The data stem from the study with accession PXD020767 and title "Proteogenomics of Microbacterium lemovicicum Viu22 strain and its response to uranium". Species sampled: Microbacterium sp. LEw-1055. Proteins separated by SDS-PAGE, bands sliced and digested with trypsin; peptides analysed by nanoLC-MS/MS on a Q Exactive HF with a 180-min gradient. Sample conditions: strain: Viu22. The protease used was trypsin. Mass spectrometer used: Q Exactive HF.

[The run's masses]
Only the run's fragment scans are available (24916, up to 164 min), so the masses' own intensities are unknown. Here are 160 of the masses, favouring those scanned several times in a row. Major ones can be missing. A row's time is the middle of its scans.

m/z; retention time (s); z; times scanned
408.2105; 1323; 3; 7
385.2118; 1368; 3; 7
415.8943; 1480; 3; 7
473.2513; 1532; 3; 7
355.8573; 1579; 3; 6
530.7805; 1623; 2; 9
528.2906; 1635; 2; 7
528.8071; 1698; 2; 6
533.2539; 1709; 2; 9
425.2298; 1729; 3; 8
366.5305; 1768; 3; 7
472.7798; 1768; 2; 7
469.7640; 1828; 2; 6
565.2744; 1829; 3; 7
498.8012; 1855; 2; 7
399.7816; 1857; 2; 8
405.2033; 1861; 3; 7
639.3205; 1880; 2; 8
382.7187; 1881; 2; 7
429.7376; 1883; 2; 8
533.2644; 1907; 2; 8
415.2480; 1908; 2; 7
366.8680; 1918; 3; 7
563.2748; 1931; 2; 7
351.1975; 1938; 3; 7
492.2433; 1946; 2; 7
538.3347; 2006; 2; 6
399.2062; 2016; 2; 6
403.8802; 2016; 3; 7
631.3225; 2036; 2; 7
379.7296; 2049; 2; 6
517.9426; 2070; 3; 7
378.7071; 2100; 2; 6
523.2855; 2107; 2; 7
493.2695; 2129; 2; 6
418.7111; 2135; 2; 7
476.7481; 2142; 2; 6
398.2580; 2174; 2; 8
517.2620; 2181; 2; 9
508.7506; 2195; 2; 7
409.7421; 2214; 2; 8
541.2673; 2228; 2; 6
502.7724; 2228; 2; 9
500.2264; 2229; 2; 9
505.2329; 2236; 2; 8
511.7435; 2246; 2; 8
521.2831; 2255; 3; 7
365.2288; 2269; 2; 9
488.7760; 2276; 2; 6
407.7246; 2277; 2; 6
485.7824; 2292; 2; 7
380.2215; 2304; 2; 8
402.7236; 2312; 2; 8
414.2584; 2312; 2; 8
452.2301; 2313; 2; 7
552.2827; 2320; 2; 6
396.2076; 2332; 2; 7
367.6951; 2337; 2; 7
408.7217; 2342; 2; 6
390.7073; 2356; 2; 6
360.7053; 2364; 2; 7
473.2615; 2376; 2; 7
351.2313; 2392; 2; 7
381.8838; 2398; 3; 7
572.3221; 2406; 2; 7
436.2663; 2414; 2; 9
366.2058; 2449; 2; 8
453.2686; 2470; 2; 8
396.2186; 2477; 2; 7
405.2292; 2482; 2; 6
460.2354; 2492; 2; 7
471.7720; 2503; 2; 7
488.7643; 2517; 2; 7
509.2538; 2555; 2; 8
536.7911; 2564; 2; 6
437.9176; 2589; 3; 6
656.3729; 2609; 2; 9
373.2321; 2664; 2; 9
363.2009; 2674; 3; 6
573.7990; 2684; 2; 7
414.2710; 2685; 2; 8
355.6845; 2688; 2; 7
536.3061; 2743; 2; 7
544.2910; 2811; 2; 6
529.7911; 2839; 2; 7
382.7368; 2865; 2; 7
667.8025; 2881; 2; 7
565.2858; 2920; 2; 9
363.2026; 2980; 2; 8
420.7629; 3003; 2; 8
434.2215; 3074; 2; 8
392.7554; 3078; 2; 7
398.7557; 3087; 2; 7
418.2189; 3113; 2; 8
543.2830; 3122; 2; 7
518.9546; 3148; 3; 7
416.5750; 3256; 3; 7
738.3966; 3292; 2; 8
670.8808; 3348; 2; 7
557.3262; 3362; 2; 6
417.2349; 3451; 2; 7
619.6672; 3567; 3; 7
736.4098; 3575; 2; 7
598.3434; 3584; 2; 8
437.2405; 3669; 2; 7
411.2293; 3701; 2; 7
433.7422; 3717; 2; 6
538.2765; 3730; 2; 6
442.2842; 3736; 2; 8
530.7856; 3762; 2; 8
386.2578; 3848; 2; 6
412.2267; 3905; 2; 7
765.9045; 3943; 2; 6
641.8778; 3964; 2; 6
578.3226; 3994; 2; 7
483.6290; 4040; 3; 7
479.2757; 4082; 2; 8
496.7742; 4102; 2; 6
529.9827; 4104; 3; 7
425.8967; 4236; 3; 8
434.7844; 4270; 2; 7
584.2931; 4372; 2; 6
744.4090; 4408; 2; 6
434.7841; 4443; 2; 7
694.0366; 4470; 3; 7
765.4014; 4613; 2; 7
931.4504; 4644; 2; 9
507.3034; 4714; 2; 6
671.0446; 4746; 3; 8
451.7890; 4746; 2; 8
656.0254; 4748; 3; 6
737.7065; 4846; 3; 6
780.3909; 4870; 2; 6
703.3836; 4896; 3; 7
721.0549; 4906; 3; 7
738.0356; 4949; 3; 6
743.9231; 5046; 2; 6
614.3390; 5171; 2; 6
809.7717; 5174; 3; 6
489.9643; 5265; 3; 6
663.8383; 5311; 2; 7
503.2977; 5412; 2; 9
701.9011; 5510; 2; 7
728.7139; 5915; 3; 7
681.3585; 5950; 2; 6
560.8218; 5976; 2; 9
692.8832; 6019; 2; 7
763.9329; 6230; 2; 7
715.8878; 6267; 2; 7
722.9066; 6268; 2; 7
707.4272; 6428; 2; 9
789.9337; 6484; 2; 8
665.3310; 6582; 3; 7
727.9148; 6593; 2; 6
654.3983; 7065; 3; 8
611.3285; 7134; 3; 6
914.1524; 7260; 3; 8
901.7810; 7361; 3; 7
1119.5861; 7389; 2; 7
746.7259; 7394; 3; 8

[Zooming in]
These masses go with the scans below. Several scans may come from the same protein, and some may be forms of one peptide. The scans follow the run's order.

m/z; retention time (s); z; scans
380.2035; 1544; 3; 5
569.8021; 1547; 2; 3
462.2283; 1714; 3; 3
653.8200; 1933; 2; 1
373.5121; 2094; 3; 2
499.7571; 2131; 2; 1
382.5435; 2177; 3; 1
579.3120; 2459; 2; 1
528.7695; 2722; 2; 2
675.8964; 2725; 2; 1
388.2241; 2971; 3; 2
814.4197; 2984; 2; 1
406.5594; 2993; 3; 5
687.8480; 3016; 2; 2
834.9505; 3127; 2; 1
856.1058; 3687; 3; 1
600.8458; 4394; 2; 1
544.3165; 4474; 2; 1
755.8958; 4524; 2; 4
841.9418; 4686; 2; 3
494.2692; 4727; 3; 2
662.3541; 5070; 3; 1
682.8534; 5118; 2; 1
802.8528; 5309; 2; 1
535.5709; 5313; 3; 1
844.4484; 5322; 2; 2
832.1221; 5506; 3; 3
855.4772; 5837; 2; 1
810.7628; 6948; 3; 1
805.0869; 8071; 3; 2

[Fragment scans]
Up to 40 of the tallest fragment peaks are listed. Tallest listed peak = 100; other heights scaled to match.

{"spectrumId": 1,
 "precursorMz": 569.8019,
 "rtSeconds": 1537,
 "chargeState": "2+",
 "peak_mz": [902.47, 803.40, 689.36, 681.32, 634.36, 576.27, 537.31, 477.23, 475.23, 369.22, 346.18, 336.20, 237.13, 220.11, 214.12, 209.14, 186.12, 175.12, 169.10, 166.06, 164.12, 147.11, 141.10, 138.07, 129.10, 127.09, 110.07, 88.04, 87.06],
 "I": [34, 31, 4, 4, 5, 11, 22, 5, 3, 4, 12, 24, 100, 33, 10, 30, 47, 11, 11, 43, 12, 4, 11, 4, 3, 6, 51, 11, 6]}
Best hit: VHVNITEGNR
Match confidence: 0.99
Other possibilities: none in contention
Peak labels: 87.06 -> Imm-N; 110.07 -> Imm-H; 175.12 -> y1; 186.12 -> VN-CO internal; 209.14 -> a2; 214.12 -> VN internal; 237.13 -> b2; 336.20 -> b3; 346.18 -> y3; 475.23 -> y4; 576.27 -> y5; 689.36 -> y6; 803.40 -> y7; 902.47 -> y8

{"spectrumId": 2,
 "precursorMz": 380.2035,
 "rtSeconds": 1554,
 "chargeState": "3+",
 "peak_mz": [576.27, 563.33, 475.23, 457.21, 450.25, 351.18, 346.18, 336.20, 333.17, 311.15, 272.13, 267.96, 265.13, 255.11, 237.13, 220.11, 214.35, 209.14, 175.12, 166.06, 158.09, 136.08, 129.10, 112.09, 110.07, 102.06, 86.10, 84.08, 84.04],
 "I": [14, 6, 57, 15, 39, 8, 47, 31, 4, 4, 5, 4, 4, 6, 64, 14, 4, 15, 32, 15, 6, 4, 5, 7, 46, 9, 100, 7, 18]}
Same neutral mass as scan 1, at another charge and at about the same time. Recurring here: scan 1's b2, b3, y1, y3, y4 and y5.
Best hit: VHVNITEGNR
Match confidence: 0.99
Other possibilities: none in contention
Peak labels: 84.04 -> Imm-E-H2O; 86.10 -> Imm-L/I; 102.06 -> Imm-E; 110.07 -> Imm-H; 112.09 -> Imm-R-NH3; 158.09 -> y1-NH3; 175.12 -> y1; 209.14 -> a2; 237.13 -> b2; 272.13 -> y2-NH3; 336.20 -> b3; 346.18 -> y3; 351.18 -> HVN internal; 450.25 -> b4; 457.21 -> y4-H2O; 475.23 -> y4; 563.33 -> b5; 576.27 -> y5

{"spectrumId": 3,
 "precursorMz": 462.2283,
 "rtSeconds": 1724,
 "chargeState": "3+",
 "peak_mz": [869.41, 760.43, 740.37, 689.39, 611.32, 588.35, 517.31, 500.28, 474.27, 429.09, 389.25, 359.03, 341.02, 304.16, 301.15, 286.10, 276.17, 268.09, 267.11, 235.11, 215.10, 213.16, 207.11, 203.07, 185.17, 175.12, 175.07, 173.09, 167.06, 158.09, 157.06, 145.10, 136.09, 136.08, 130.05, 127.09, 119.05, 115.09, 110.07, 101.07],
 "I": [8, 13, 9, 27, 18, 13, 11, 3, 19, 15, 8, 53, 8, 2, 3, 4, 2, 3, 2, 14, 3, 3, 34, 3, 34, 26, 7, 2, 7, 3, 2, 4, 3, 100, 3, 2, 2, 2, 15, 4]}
Best hit: IVDSTEEHGLER
Match confidence: 0.99
Other possibilities: none in contention
Peak labels: 110.07 -> Imm-H; 158.09 -> y1-NH3; 175.12 -> y1; 185.17 -> a2; 213.16 -> b2; 304.16 -> y2; 474.27 -> y4; 611.32 -> y5; 740.37 -> y6; 869.41 -> y7
Apparently also in the isolation window: YATAQITR (2+), giving 235.11 -> b2; 276.17 -> y2; 389.25 -> y3; 517.31 -> y4; 588.35 -> y5; 689.39 -> y6; 760.43 -> y7

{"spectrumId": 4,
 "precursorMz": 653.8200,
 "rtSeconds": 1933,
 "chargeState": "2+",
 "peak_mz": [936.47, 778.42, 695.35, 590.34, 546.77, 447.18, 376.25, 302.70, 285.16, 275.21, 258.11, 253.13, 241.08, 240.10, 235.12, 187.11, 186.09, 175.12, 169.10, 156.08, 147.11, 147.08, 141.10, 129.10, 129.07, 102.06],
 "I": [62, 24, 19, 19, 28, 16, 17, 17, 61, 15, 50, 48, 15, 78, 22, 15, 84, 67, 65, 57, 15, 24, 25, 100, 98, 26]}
Best hit: unassigned

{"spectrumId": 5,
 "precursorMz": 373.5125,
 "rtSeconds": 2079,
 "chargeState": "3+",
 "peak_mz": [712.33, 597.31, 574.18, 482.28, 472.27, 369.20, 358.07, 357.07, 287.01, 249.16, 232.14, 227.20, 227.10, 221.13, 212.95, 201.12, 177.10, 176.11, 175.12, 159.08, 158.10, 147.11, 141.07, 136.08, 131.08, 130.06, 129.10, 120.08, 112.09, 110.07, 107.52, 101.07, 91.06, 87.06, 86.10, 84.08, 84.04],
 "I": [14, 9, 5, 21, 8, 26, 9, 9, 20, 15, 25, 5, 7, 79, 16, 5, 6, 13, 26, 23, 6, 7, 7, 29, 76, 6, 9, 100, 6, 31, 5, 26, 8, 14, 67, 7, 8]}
Best hit: TFSADDLHGR
Match confidence: 0.99
Other possibilities: none in contention
Peak labels: 86.10 -> Imm-L/I; 110.07 -> Imm-H; 112.09 -> Imm-R-NH3; 120.08 -> Imm-F; 131.08 -> SA-CO internal; 141.07 -> SA-H2O internal; 158.10 -> y1-NH3; 159.08 -> SA internal; 175.12 -> y1; 221.13 -> a2; 232.14 -> y2; 369.20 -> y3; 482.28 -> y4; 597.31 -> y5; 712.33 -> y6

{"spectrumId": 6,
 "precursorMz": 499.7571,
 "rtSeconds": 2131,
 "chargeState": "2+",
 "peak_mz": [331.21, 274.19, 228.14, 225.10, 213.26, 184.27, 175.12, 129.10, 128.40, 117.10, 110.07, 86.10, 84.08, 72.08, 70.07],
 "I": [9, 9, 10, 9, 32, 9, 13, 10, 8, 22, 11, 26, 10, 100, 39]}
Best hit: VQNYYGVR
Match confidence: 0.98
Other possibilities: none in contention
Peak labels: 72.08 -> Imm-V; 175.12 -> y1; 228.14 -> b2; 274.19 -> y2; 331.21 -> y3

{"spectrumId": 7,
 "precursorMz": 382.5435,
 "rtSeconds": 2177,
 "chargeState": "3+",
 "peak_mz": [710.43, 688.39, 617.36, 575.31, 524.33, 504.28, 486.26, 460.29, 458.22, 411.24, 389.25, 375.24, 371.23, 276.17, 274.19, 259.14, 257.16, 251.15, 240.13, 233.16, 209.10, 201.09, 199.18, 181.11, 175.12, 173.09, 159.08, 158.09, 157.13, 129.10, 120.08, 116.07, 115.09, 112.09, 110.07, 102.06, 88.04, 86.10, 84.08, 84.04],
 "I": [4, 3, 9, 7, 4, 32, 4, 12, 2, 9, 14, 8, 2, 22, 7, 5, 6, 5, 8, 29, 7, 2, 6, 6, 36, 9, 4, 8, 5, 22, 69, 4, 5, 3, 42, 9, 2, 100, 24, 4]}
Best hit: AEKELDALTR
Match confidence: 0.99
Other possibilities: none in contention
Peak labels: 84.04 -> Imm-E-H2O; 84.08 -> Imm-K-NH3; 86.10 -> Imm-L/I; 88.04 -> Imm-D; 102.06 -> Imm-E; 112.09 -> Imm-R-NH3; 158.09 -> y1-NH3; 173.09 -> a2; 175.12 -> y1; 201.09 -> b2; 259.14 -> y2-NH3; 276.17 -> y2; 389.25 -> y3; 458.22 -> b4; 460.29 -> y4; 486.26 -> b9++; 575.31 -> y5; 688.39 -> y6

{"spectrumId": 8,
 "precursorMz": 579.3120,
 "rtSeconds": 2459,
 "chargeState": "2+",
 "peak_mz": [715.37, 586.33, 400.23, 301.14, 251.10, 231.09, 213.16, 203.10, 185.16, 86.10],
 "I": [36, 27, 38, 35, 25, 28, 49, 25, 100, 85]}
Best hit: LVTEESVPGAR
Match confidence: 0.90
Other possibilities: none in contention
Peak labels: 86.10 -> Imm-L/I; 185.16 -> a2; 213.16 -> b2; 400.23 -> y4; 586.33 -> y6; 715.37 -> y7

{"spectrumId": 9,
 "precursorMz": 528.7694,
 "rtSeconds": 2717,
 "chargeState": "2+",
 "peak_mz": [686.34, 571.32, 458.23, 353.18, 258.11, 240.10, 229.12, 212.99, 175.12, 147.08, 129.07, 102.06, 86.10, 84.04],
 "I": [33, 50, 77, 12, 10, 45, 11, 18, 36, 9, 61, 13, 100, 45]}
Best hit: EQIDIGPER
Match confidence: 0.99
Other possibilities: none in contention
Peak labels: 84.04 -> Imm-E-H2O; 86.10 -> Imm-L/I; 102.06 -> a1; 175.12 -> y1; 229.12 -> ID internal; 240.10 -> b2-H2O; 258.11 -> b2; 353.18 -> b3-H2O; 458.23 -> y4; 571.32 -> y5; 686.34 -> y6

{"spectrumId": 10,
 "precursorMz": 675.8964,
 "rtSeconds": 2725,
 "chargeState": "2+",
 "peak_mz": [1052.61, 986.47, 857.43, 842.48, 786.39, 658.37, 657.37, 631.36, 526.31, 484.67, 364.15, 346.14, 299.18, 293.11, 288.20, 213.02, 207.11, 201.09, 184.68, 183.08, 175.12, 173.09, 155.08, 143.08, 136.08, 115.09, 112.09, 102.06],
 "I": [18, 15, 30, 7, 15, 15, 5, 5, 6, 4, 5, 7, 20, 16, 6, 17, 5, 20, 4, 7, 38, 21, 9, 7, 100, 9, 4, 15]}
Best hit: AARPLPTVEQIR
Match confidence: 0.90
Other possibilities: none in contention
Peak labels: 102.06 -> Imm-E; 112.09 -> Imm-R-NH3; 115.09 -> a2; 143.08 -> b2; 175.12 -> y1; 288.20 -> y2; 299.18 -> b3; 1052.61 -> y9
Apparently also in the isolation window: EAYEAMETHLR (2+), giving 201.09 -> b2; 364.15 -> b3; 526.31 -> y4; 786.39 -> y6; 857.43 -> y7; 986.47 -> y8

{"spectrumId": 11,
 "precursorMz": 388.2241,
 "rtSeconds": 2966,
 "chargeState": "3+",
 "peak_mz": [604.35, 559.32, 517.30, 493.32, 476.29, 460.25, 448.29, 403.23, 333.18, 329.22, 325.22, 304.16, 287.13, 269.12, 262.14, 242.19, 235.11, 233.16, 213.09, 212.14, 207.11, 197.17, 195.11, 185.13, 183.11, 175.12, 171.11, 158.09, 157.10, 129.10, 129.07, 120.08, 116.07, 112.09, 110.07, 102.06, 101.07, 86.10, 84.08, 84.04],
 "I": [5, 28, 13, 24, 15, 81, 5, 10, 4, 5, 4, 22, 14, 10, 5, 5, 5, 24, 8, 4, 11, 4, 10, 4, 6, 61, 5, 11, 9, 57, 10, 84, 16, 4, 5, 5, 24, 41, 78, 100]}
Best hit: KISFQVGVER
Match confidence: 0.99
Other possibilities: none in contention
Peak labels: 84.04 -> Imm-E-H2O; 84.08 -> Imm-K-NH3; 86.10 -> Imm-L/I; 101.07 -> Imm-Q; 102.06 -> Imm-E; 112.09 -> Imm-R-NH3; 120.08 -> Imm-F; 129.10 -> VG-CO internal; 157.10 -> VG internal; 158.09 -> y1-NH3; 175.12 -> y1; 207.11 -> SF-CO internal; 235.11 -> SF internal; 242.19 -> b2; 287.13 -> y2-NH3; 304.16 -> y2; 329.22 -> b3; 403.23 -> y3; 448.29 -> a4; 460.25 -> y4; 476.29 -> b4; 559.32 -> y5; 604.35 -> b5

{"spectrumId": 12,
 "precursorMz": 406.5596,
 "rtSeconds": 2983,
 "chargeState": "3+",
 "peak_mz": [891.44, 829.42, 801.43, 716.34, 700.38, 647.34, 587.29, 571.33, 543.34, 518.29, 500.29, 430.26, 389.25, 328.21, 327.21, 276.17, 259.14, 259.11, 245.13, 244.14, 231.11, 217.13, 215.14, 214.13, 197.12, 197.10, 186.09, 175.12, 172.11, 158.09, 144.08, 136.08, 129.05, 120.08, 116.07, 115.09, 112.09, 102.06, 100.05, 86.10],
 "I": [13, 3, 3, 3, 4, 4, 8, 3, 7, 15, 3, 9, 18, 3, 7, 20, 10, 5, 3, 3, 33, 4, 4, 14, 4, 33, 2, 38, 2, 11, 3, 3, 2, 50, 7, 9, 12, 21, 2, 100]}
Best hit: LGRPFEEITR
Match confidence: 0.99
Other possibilities: none in contention
Peak labels: 86.10 -> Imm-L/I; 102.06 -> Imm-E; 112.09 -> Imm-R-NH3; 120.08 -> Imm-F; 158.09 -> y1-NH3; 175.12 -> y1; 214.13 -> GR internal; 215.14 -> IT internal; 217.13 -> PF-CO internal; 245.13 -> PF internal; 259.14 -> y2-NH3; 276.17 -> y2; 327.21 -> b3; 389.25 -> y3; 500.29 -> y4-H2O; 518.29 -> y4; 543.34 -> a5; 571.33 -> b5; 647.34 -> y5; 700.38 -> b6; 801.43 -> a7; 829.42 -> b7

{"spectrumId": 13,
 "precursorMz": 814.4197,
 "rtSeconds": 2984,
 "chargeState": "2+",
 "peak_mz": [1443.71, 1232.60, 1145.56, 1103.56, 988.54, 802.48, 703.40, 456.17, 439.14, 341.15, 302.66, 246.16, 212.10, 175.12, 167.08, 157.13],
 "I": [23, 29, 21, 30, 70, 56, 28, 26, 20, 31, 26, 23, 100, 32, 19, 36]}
Best hit: ALPNEDADVSKEIAR
Match confidence: 0.99
Other possibilities: none in contention
Peak labels: 157.13 -> a2; 175.12 -> y1; 212.10 -> PN internal; 246.16 -> y2; 341.15 -> PNE internal; 456.17 -> PNED internal; 703.40 -> y6; 802.48 -> y7; 988.54 -> y9; 1103.56 -> y10; 1232.60 -> y11; 1443.71 -> y13

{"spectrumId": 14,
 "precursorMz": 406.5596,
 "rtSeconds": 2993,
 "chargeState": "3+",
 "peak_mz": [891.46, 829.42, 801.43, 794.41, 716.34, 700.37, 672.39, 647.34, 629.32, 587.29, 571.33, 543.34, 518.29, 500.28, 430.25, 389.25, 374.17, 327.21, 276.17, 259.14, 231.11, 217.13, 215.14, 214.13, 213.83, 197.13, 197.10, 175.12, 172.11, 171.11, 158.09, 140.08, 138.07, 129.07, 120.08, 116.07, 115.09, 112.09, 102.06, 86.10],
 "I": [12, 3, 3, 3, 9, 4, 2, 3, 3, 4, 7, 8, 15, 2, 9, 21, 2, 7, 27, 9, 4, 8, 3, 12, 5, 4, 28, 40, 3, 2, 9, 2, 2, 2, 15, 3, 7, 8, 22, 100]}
Same precursor as scan 12 and at about the same time. The peaks in common include scan 12's b5, b6, b7, y1, y2, y3, y4 and y5.
Best hit: LGRPFEEITR
Match confidence: 0.99
Other possibilities: none in contention
Peak labels: 86.10 -> Imm-L/I; 102.06 -> Imm-E; 112.09 -> Imm-R-NH3; 120.08 -> Imm-F; 158.09 -> y1-NH3; 171.11 -> b2; 175.12 -> y1; 197.13 -> IT-H2O internal; 214.13 -> GR internal; 215.14 -> IT internal; 259.14 -> y2-NH3; 276.17 -> y2; 327.21 -> b3; 374.17 -> PFE internal; 389.25 -> y3; 500.28 -> y4-H2O; 518.29 -> y4; 543.34 -> a5; 571.33 -> b5; 629.32 -> y5-H2O; 647.34 -> y5; 700.37 -> b6; 794.41 -> y6; 801.43 -> a7; 829.42 -> b7; 891.46 -> y7

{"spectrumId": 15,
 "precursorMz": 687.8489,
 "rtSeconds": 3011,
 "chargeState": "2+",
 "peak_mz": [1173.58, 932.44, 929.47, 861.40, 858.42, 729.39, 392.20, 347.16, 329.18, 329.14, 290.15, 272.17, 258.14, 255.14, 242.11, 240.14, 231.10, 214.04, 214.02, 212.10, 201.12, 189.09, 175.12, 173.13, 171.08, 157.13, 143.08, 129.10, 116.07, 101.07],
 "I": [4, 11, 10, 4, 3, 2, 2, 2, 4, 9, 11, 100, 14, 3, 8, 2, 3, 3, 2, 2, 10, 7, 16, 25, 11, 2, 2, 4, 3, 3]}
Best hit: STASVAEIAASDPR
Match confidence: 0.99
Other possibilities: none in contention
Peak labels: 143.08 -> AA internal; 171.08 -> b2-H2O; 175.12 -> y1; 189.09 -> b2; 240.14 -> ASV-H2O internal; 242.11 -> b3-H2O; 255.14 -> y2-NH3; 258.14 -> ASV internal; 272.17 -> y2; 329.14 -> b4-H2O; 329.18 -> ASVA internal; 347.16 -> b4; 729.39 -> y7; 858.42 -> y8; 929.47 -> y9

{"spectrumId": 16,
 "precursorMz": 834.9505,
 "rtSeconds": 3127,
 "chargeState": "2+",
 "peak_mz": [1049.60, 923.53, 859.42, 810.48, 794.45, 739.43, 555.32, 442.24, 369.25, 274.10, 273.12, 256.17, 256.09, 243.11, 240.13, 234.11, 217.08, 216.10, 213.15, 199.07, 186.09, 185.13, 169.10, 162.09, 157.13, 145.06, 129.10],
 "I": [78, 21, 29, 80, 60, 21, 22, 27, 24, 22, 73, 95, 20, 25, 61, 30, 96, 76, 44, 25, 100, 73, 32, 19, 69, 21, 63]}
Best hit: LAALKGGQAPAAIESGQS
Match confidence: 0.90
Other possibilities: none in contention
Peak labels: 145.06 -> SG internal; 157.13 -> a2; 169.10 -> AP internal; 185.13 -> b2; 186.09 -> GQ internal; 216.10 -> y2-H2O; 217.08 -> y2-NH3; 234.11 -> y2; 240.13 -> APA internal; 243.11 -> GGQ internal; 256.17 -> b3; 273.12 -> y3-H2O; 274.10 -> y3-NH3; 369.25 -> b4; 810.48 -> b9; 859.42 -> y9; 1049.60 -> b12

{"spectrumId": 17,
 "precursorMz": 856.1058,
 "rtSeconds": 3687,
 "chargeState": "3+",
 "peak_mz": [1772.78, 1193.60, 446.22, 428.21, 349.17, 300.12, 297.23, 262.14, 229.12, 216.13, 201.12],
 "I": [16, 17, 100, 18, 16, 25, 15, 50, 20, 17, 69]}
Best hit: EVFEQFAARPRPPQPVEAAPSDK
Match confidence: 0.60
Other possibilities: none in contention
Peak labels: 201.12 -> a2; 229.12 -> b2; 262.14 -> y2; 300.12 -> PSD internal; 349.17 -> y3; 428.21 -> y4-H2O; 446.22 -> y4

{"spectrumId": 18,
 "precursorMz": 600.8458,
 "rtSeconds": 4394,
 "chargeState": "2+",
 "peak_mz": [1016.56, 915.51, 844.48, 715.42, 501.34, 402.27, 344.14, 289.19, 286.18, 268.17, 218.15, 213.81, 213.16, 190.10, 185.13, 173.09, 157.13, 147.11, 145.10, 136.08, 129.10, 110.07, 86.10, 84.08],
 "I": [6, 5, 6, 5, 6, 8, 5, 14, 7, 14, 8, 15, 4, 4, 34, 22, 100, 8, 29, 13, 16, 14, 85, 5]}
Best hit: AITAEDVVLAAK
Match confidence: 0.99
Other possibilities: none in contention
Peak labels: 84.08 -> Imm-K-NH3; 86.10 -> Imm-L/I; 129.10 -> y1-H2O; 145.10 -> TA-CO internal; 147.11 -> y1; 157.13 -> a2; 173.09 -> TA internal; 185.13 -> b2; 213.16 -> VL internal; 218.15 -> y2; 268.17 -> b3-H2O; 286.18 -> b3; 289.19 -> y3; 344.14 -> EDV internal; 402.27 -> y4; 501.34 -> y5; 715.42 -> y7; 844.48 -> y8; 915.51 -> y9; 1016.56 -> y10

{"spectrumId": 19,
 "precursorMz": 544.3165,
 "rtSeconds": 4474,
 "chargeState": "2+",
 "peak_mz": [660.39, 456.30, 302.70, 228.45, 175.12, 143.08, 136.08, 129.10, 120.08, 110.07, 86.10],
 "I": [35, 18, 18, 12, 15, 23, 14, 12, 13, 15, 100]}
Best hit: AAATLGFPIAR
Match confidence: 0.90
Other possibilities: none in contention
Peak labels: 86.10 -> Imm-L/I; 120.08 -> Imm-F; 143.08 -> b2; 175.12 -> y1; 456.30 -> y4; 660.39 -> y6

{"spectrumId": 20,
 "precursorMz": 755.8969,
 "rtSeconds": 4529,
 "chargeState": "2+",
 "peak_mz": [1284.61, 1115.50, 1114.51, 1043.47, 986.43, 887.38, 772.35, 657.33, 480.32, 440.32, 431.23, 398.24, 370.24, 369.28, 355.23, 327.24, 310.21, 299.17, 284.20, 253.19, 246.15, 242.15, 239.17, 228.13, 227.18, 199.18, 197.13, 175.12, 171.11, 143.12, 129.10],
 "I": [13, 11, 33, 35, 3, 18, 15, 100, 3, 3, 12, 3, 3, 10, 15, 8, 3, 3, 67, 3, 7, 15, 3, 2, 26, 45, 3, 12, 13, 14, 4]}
Best hit: ILGLAGVDDPEGQAR
Match confidence: 0.99
Other possibilities: none in contention
Peak labels: 143.12 -> LG-CO internal; 171.11 -> LG internal; 175.12 -> y1; 199.18 -> a2; 227.18 -> b2; 228.13 -> AGV internal; 242.15 -> GLA internal; 246.15 -> y2; 284.20 -> b3; 299.17 -> GLAG internal; 355.23 -> LGLA internal; 431.23 -> y4; 657.33 -> y6; 772.35 -> y7; 887.38 -> y8; 1043.47 -> y10; 1114.51 -> y11; 1284.61 -> y13

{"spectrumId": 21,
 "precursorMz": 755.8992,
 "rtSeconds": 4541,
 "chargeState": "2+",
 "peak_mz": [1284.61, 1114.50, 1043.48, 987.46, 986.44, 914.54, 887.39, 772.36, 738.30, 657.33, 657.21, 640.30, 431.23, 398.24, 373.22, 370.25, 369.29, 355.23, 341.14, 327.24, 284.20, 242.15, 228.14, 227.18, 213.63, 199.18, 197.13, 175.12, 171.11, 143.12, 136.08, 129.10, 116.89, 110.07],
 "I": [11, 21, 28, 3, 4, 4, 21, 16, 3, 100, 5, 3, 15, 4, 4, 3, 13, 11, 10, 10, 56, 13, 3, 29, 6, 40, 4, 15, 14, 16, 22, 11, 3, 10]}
Same precursor as scan 20 and at about the same time. The peaks in common include scan 20's y1, y4, y6, y7, y8, y10, y11 and y13.
Best hit: ILGLAGVDDPEGQAR
Match confidence: 0.99
Other possibilities: none in contention
Peak labels: 143.12 -> LG-CO internal; 171.11 -> LG internal; 175.12 -> y1; 199.18 -> a2; 227.18 -> b2; 228.14 -> AGV internal; 242.15 -> GLA internal; 284.20 -> b3; 355.23 -> LGLA internal; 431.23 -> y4; 640.30 -> y6-NH3; 657.33 -> y6; 772.36 -> y7; 887.39 -> y8; 986.44 -> y9; 1043.48 -> y10; 1114.50 -> y11; 1284.61 -> y13

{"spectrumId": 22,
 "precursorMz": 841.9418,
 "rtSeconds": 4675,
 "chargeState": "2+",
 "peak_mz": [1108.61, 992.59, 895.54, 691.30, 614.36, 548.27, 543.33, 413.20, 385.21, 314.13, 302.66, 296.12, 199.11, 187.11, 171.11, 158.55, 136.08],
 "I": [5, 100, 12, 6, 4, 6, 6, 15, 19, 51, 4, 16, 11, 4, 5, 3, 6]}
Best hit: PTDVYDPPALAPGTLR
Match confidence: 0.90
Other possibilities: none in contention
Peak labels: 136.08 -> Imm-Y; 171.11 -> a2; 199.11 -> b2; 296.12 -> b3-H2O; 314.13 -> b3; 385.21 -> a4; 413.20 -> b4; 543.33 -> y5; 614.36 -> y6; 691.30 -> b6; 895.54 -> y9; 992.59 -> y10

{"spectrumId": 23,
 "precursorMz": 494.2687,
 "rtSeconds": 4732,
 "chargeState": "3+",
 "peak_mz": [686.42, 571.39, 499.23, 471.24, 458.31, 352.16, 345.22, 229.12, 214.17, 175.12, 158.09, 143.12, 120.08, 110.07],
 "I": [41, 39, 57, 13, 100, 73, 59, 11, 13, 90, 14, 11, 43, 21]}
Best hit: VDHFPAQDLLAVR
Match confidence: 0.99
Other possibilities: none in contention
Peak labels: 110.07 -> Imm-H; 120.08 -> Imm-F; 158.09 -> y1-NH3; 175.12 -> y1; 229.12 -> DL internal; 345.22 -> y3; 352.16 -> b3; 458.31 -> y4; 471.24 -> a4; 499.23 -> b4; 571.39 -> y5; 686.42 -> y6

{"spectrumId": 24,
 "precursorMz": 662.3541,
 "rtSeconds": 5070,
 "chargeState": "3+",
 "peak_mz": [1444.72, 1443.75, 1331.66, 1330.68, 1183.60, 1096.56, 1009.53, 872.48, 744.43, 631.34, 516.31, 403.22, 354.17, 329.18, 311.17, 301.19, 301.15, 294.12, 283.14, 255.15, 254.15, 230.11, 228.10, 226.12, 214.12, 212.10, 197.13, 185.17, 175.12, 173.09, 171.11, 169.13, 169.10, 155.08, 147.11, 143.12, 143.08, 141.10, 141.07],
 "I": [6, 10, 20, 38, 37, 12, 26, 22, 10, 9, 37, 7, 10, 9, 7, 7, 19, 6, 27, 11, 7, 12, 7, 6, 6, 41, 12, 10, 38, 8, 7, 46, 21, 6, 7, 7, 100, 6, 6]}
Best hit: AAAGTAVLFSSHQLDLVER
Match confidence: 0.99
Other possibilities: none in contention
Peak labels: 143.08 -> b2; 143.12 -> AV-CO internal; 155.08 -> TA-H2O internal; 171.11 -> AV internal; 173.09 -> TA internal; 175.12 -> y1; 212.10 -> AGT-H2O internal; 214.12 -> b3; 230.11 -> AGT internal; 301.15 -> AAGT internal; 329.18 -> GTAV internal; 354.17 -> b5-H2O; 516.31 -> y4; 631.34 -> y5; 744.43 -> y6; 872.48 -> y7; 1009.53 -> y8; 1183.60 -> y10; 1330.68 -> y11; 1443.75 -> y12

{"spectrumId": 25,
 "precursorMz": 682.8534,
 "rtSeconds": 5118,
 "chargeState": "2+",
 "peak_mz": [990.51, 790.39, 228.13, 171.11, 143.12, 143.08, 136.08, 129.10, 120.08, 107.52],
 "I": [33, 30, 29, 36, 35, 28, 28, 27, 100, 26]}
Best hit: VAGFSLGQADIMR
Match confidence: 0.90
Other possibilities: none in contention
Peak labels: 120.08 -> Imm-F; 143.12 -> a2; 171.11 -> b2; 228.13 -> b3; 790.39 -> y7; 990.51 -> y9

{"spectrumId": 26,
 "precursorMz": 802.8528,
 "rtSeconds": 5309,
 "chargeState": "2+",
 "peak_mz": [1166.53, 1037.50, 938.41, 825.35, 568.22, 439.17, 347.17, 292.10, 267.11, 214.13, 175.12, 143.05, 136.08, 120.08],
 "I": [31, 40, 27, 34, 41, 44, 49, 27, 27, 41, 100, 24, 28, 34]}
Best hit: DWHEVLAEYDGDR
Match confidence: 0.99
Other possibilities: none in contention
Peak labels: 136.08 -> Imm-Y; 175.12 -> y1; 267.11 -> HE internal; 347.17 -> y3; 439.17 -> b3; 568.22 -> b4; 825.35 -> y7; 938.41 -> y8; 1037.50 -> y9; 1166.53 -> y10

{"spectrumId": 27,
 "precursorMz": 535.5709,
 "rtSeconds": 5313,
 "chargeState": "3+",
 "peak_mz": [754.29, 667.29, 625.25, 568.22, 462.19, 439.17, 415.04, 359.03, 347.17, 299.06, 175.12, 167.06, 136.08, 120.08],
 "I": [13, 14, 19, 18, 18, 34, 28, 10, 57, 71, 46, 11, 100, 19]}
The same neutral mass as scan 26, at another charge and at about the same time. Recurring here: scan 26's b3, b4, y1 and y3.
Best hit: DWHEVLAEYDGDR
Match confidence: 0.99
Other possibilities: none in contention
Peak labels: 136.08 -> Imm-Y; 175.12 -> y1; 347.17 -> y3; 439.17 -> b3; 462.19 -> y4; 568.22 -> b4; 625.25 -> y5; 667.29 -> b5; 754.29 -> y6

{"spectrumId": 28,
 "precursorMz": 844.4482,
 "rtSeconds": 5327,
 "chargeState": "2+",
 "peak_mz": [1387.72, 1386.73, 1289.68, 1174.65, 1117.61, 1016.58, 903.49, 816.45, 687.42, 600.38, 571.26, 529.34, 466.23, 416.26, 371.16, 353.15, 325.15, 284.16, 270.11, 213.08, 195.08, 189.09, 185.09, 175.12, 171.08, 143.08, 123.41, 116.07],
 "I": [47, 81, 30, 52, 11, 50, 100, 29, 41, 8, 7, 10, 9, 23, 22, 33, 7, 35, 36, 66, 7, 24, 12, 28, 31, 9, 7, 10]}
Best hit: STLPDGTLSESALGALR
Match confidence: 0.99
Other possibilities: none in contention
Peak labels: 171.08 -> b2-H2O; 175.12 -> y1; 185.09 -> PD-CO internal; 189.09 -> b2; 213.08 -> PD internal; 270.11 -> PDG internal; 284.16 -> b3-H2O; 371.16 -> PDGT internal; 416.26 -> y4; 529.34 -> y5; 571.26 -> b6; 600.38 -> y6; 687.42 -> y7; 816.45 -> y8; 903.49 -> y9; 1016.58 -> y10; 1117.61 -> y11; 1174.65 -> y12; 1289.68 -> y13; 1386.73 -> y14

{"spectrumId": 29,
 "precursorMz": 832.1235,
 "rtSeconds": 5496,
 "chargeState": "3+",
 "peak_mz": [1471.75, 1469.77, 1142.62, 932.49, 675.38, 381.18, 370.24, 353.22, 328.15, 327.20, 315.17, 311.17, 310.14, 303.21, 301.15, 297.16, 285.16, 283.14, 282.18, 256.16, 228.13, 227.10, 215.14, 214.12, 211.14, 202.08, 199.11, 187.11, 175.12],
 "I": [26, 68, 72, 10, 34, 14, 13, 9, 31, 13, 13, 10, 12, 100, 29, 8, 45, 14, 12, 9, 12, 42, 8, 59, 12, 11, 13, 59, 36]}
Best hit: VSNLTIAAAALPETPIAADSGLDKR
Match confidence: 0.90
Other possibilities: none in contention
Peak labels: 175.12 -> y1; 187.11 -> b2; 199.11 -> TP internal; 202.08 -> SN internal; 211.14 -> LP internal; 214.12 -> AAA internal; 215.14 -> LT internal; 227.10 -> PE internal; 228.13 -> NL internal; 256.16 -> IAA internal; 282.18 -> ALP internal; 283.14 -> b3-H2O; 285.16 -> AAAA internal; 297.16 -> SNL-H2O internal; 301.15 -> b3; 303.21 -> y2; 310.14 -> PET-H2O internal; 315.17 -> SNL internal; 327.20 -> IAAA internal; 328.15 -> PET internal; 353.22 -> AALP internal; 675.38 -> y6; 932.49 -> y9; 1142.62 -> y11; 1469.77 -> y14

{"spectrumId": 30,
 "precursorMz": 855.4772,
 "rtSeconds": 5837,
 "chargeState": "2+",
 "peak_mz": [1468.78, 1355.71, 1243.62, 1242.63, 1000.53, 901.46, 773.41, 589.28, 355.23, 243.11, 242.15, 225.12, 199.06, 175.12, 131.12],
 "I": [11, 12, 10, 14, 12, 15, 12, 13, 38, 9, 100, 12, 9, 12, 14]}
Best hit: LQLLNQVQAINWNR
Match confidence: 0.99
Other possibilities: none in contention
Peak labels: 175.12 -> y1; 225.12 -> b2-NH3; 242.15 -> b2; 243.11 -> NQ internal; 355.23 -> b3; 589.28 -> y4; 773.41 -> y6; 901.46 -> y7; 1000.53 -> y8; 1242.63 -> y10; 1355.71 -> y11

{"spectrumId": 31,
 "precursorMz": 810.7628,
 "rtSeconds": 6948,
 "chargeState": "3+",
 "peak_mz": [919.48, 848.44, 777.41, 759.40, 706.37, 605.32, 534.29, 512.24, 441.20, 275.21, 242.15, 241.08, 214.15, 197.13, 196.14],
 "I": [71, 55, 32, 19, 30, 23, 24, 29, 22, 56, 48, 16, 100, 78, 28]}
Best hit: QLTDAIEKLEQELAAATASGDKK
Match confidence: 0.90
Other possibilities: none in contention
Peak labels: 214.15 -> a2; 242.15 -> b2; 275.21 -> y2; 441.20 -> b4-NH3; 512.24 -> b5-NH3; 534.29 -> y5; 605.32 -> y6; 706.37 -> y7; 759.40 -> y8-H2O; 777.41 -> y8; 848.44 -> y9; 919.48 -> y10

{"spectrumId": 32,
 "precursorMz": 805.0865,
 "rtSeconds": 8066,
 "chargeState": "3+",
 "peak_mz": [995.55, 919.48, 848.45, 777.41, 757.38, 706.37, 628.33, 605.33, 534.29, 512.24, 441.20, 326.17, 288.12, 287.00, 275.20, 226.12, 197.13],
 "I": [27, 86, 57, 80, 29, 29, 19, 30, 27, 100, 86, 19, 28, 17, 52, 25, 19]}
Relative to scan 31, this peptide measures about 17.03 Da lighter. The peaks in common include scan 31's y2, y5, y6, y7, y8, y9 and y10.
Best hit: (-17.03)-QLTDAIEKLEQELAAATASGDKK
Match confidence: 0.99
Other possibilities: none in contention
Peak labels: 197.13 -> a2; 275.20 -> y2; 288.12 -> TDA internal; 326.17 -> b3; 441.20 -> b4; 512.24 -> b5; 534.29 -> y5; 605.33 -> y6; 706.37 -> y7; 777.41 -> y8; 848.45 -> y9; 919.48 -> y10; 995.55 -> b9

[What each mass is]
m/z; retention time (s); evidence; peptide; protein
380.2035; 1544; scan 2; VHVNITEGNR; a variant or close relative of rplS
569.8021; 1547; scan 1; VHVNITEGNR; a variant or close relative of rplS
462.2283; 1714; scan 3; IVDSTEEHGLER; -
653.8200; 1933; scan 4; unassigned; -
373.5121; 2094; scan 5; TFSADDLHGR; -
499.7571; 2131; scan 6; VQNYYGVR; valS
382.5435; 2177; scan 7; AEKELDALTR; -
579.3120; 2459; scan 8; LVTEESVPGAR; -
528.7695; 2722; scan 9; EQIDIGPER; Putative iron/ascorbate dependent oxidoreductase (A0A4Y3QI35)
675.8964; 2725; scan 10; AARPLPTVEQIR; -
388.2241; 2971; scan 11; KISFQVGVER; rplS
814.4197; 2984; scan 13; ALPNEDADVSKEIAR; -
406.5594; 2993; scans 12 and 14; LGRPFEEITR; -
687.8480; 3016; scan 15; STASVAEIAASDPR; -
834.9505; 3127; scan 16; LAALKGGQAPAAIESGQS; -
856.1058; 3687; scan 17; EVFEQFAARPRPPQPVEAAPSDK (uncertain); -
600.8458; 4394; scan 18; AITAEDVVLAAK; -
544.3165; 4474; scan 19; AAATLGFPIAR; -
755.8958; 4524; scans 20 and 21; ILGLAGVDDPEGQAR; -
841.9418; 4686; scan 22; PTDVYDPPALAPGTLR; -
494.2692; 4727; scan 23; VDHFPAQDLLAVR; -
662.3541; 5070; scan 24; AAAGTAVLFSSHQLDLVER; -
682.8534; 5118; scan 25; VAGFSLGQADIMR; -
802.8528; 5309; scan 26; DWHEVLAEYDGDR; -
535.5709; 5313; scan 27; DWHEVLAEYDGDR; -
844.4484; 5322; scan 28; STLPDGTLSESALGALR; -
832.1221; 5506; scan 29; VSNLTIAAAALPETPIAADSGLDKR; -
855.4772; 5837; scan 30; LQLLNQVQAINWNR; -
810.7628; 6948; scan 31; QLTDAIEKLEQELAAATASGDKK; -
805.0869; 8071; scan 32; (-17.03)-QLTDAIEKLEQELAAATASGDKK; -

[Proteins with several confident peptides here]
- Scans 1, 2 and 11: 2 peptides of Large ribosomal subunit protein bL19 (rplS, A0A4Y4B2M0, Microbacterium maritypicum) or of its close relatives.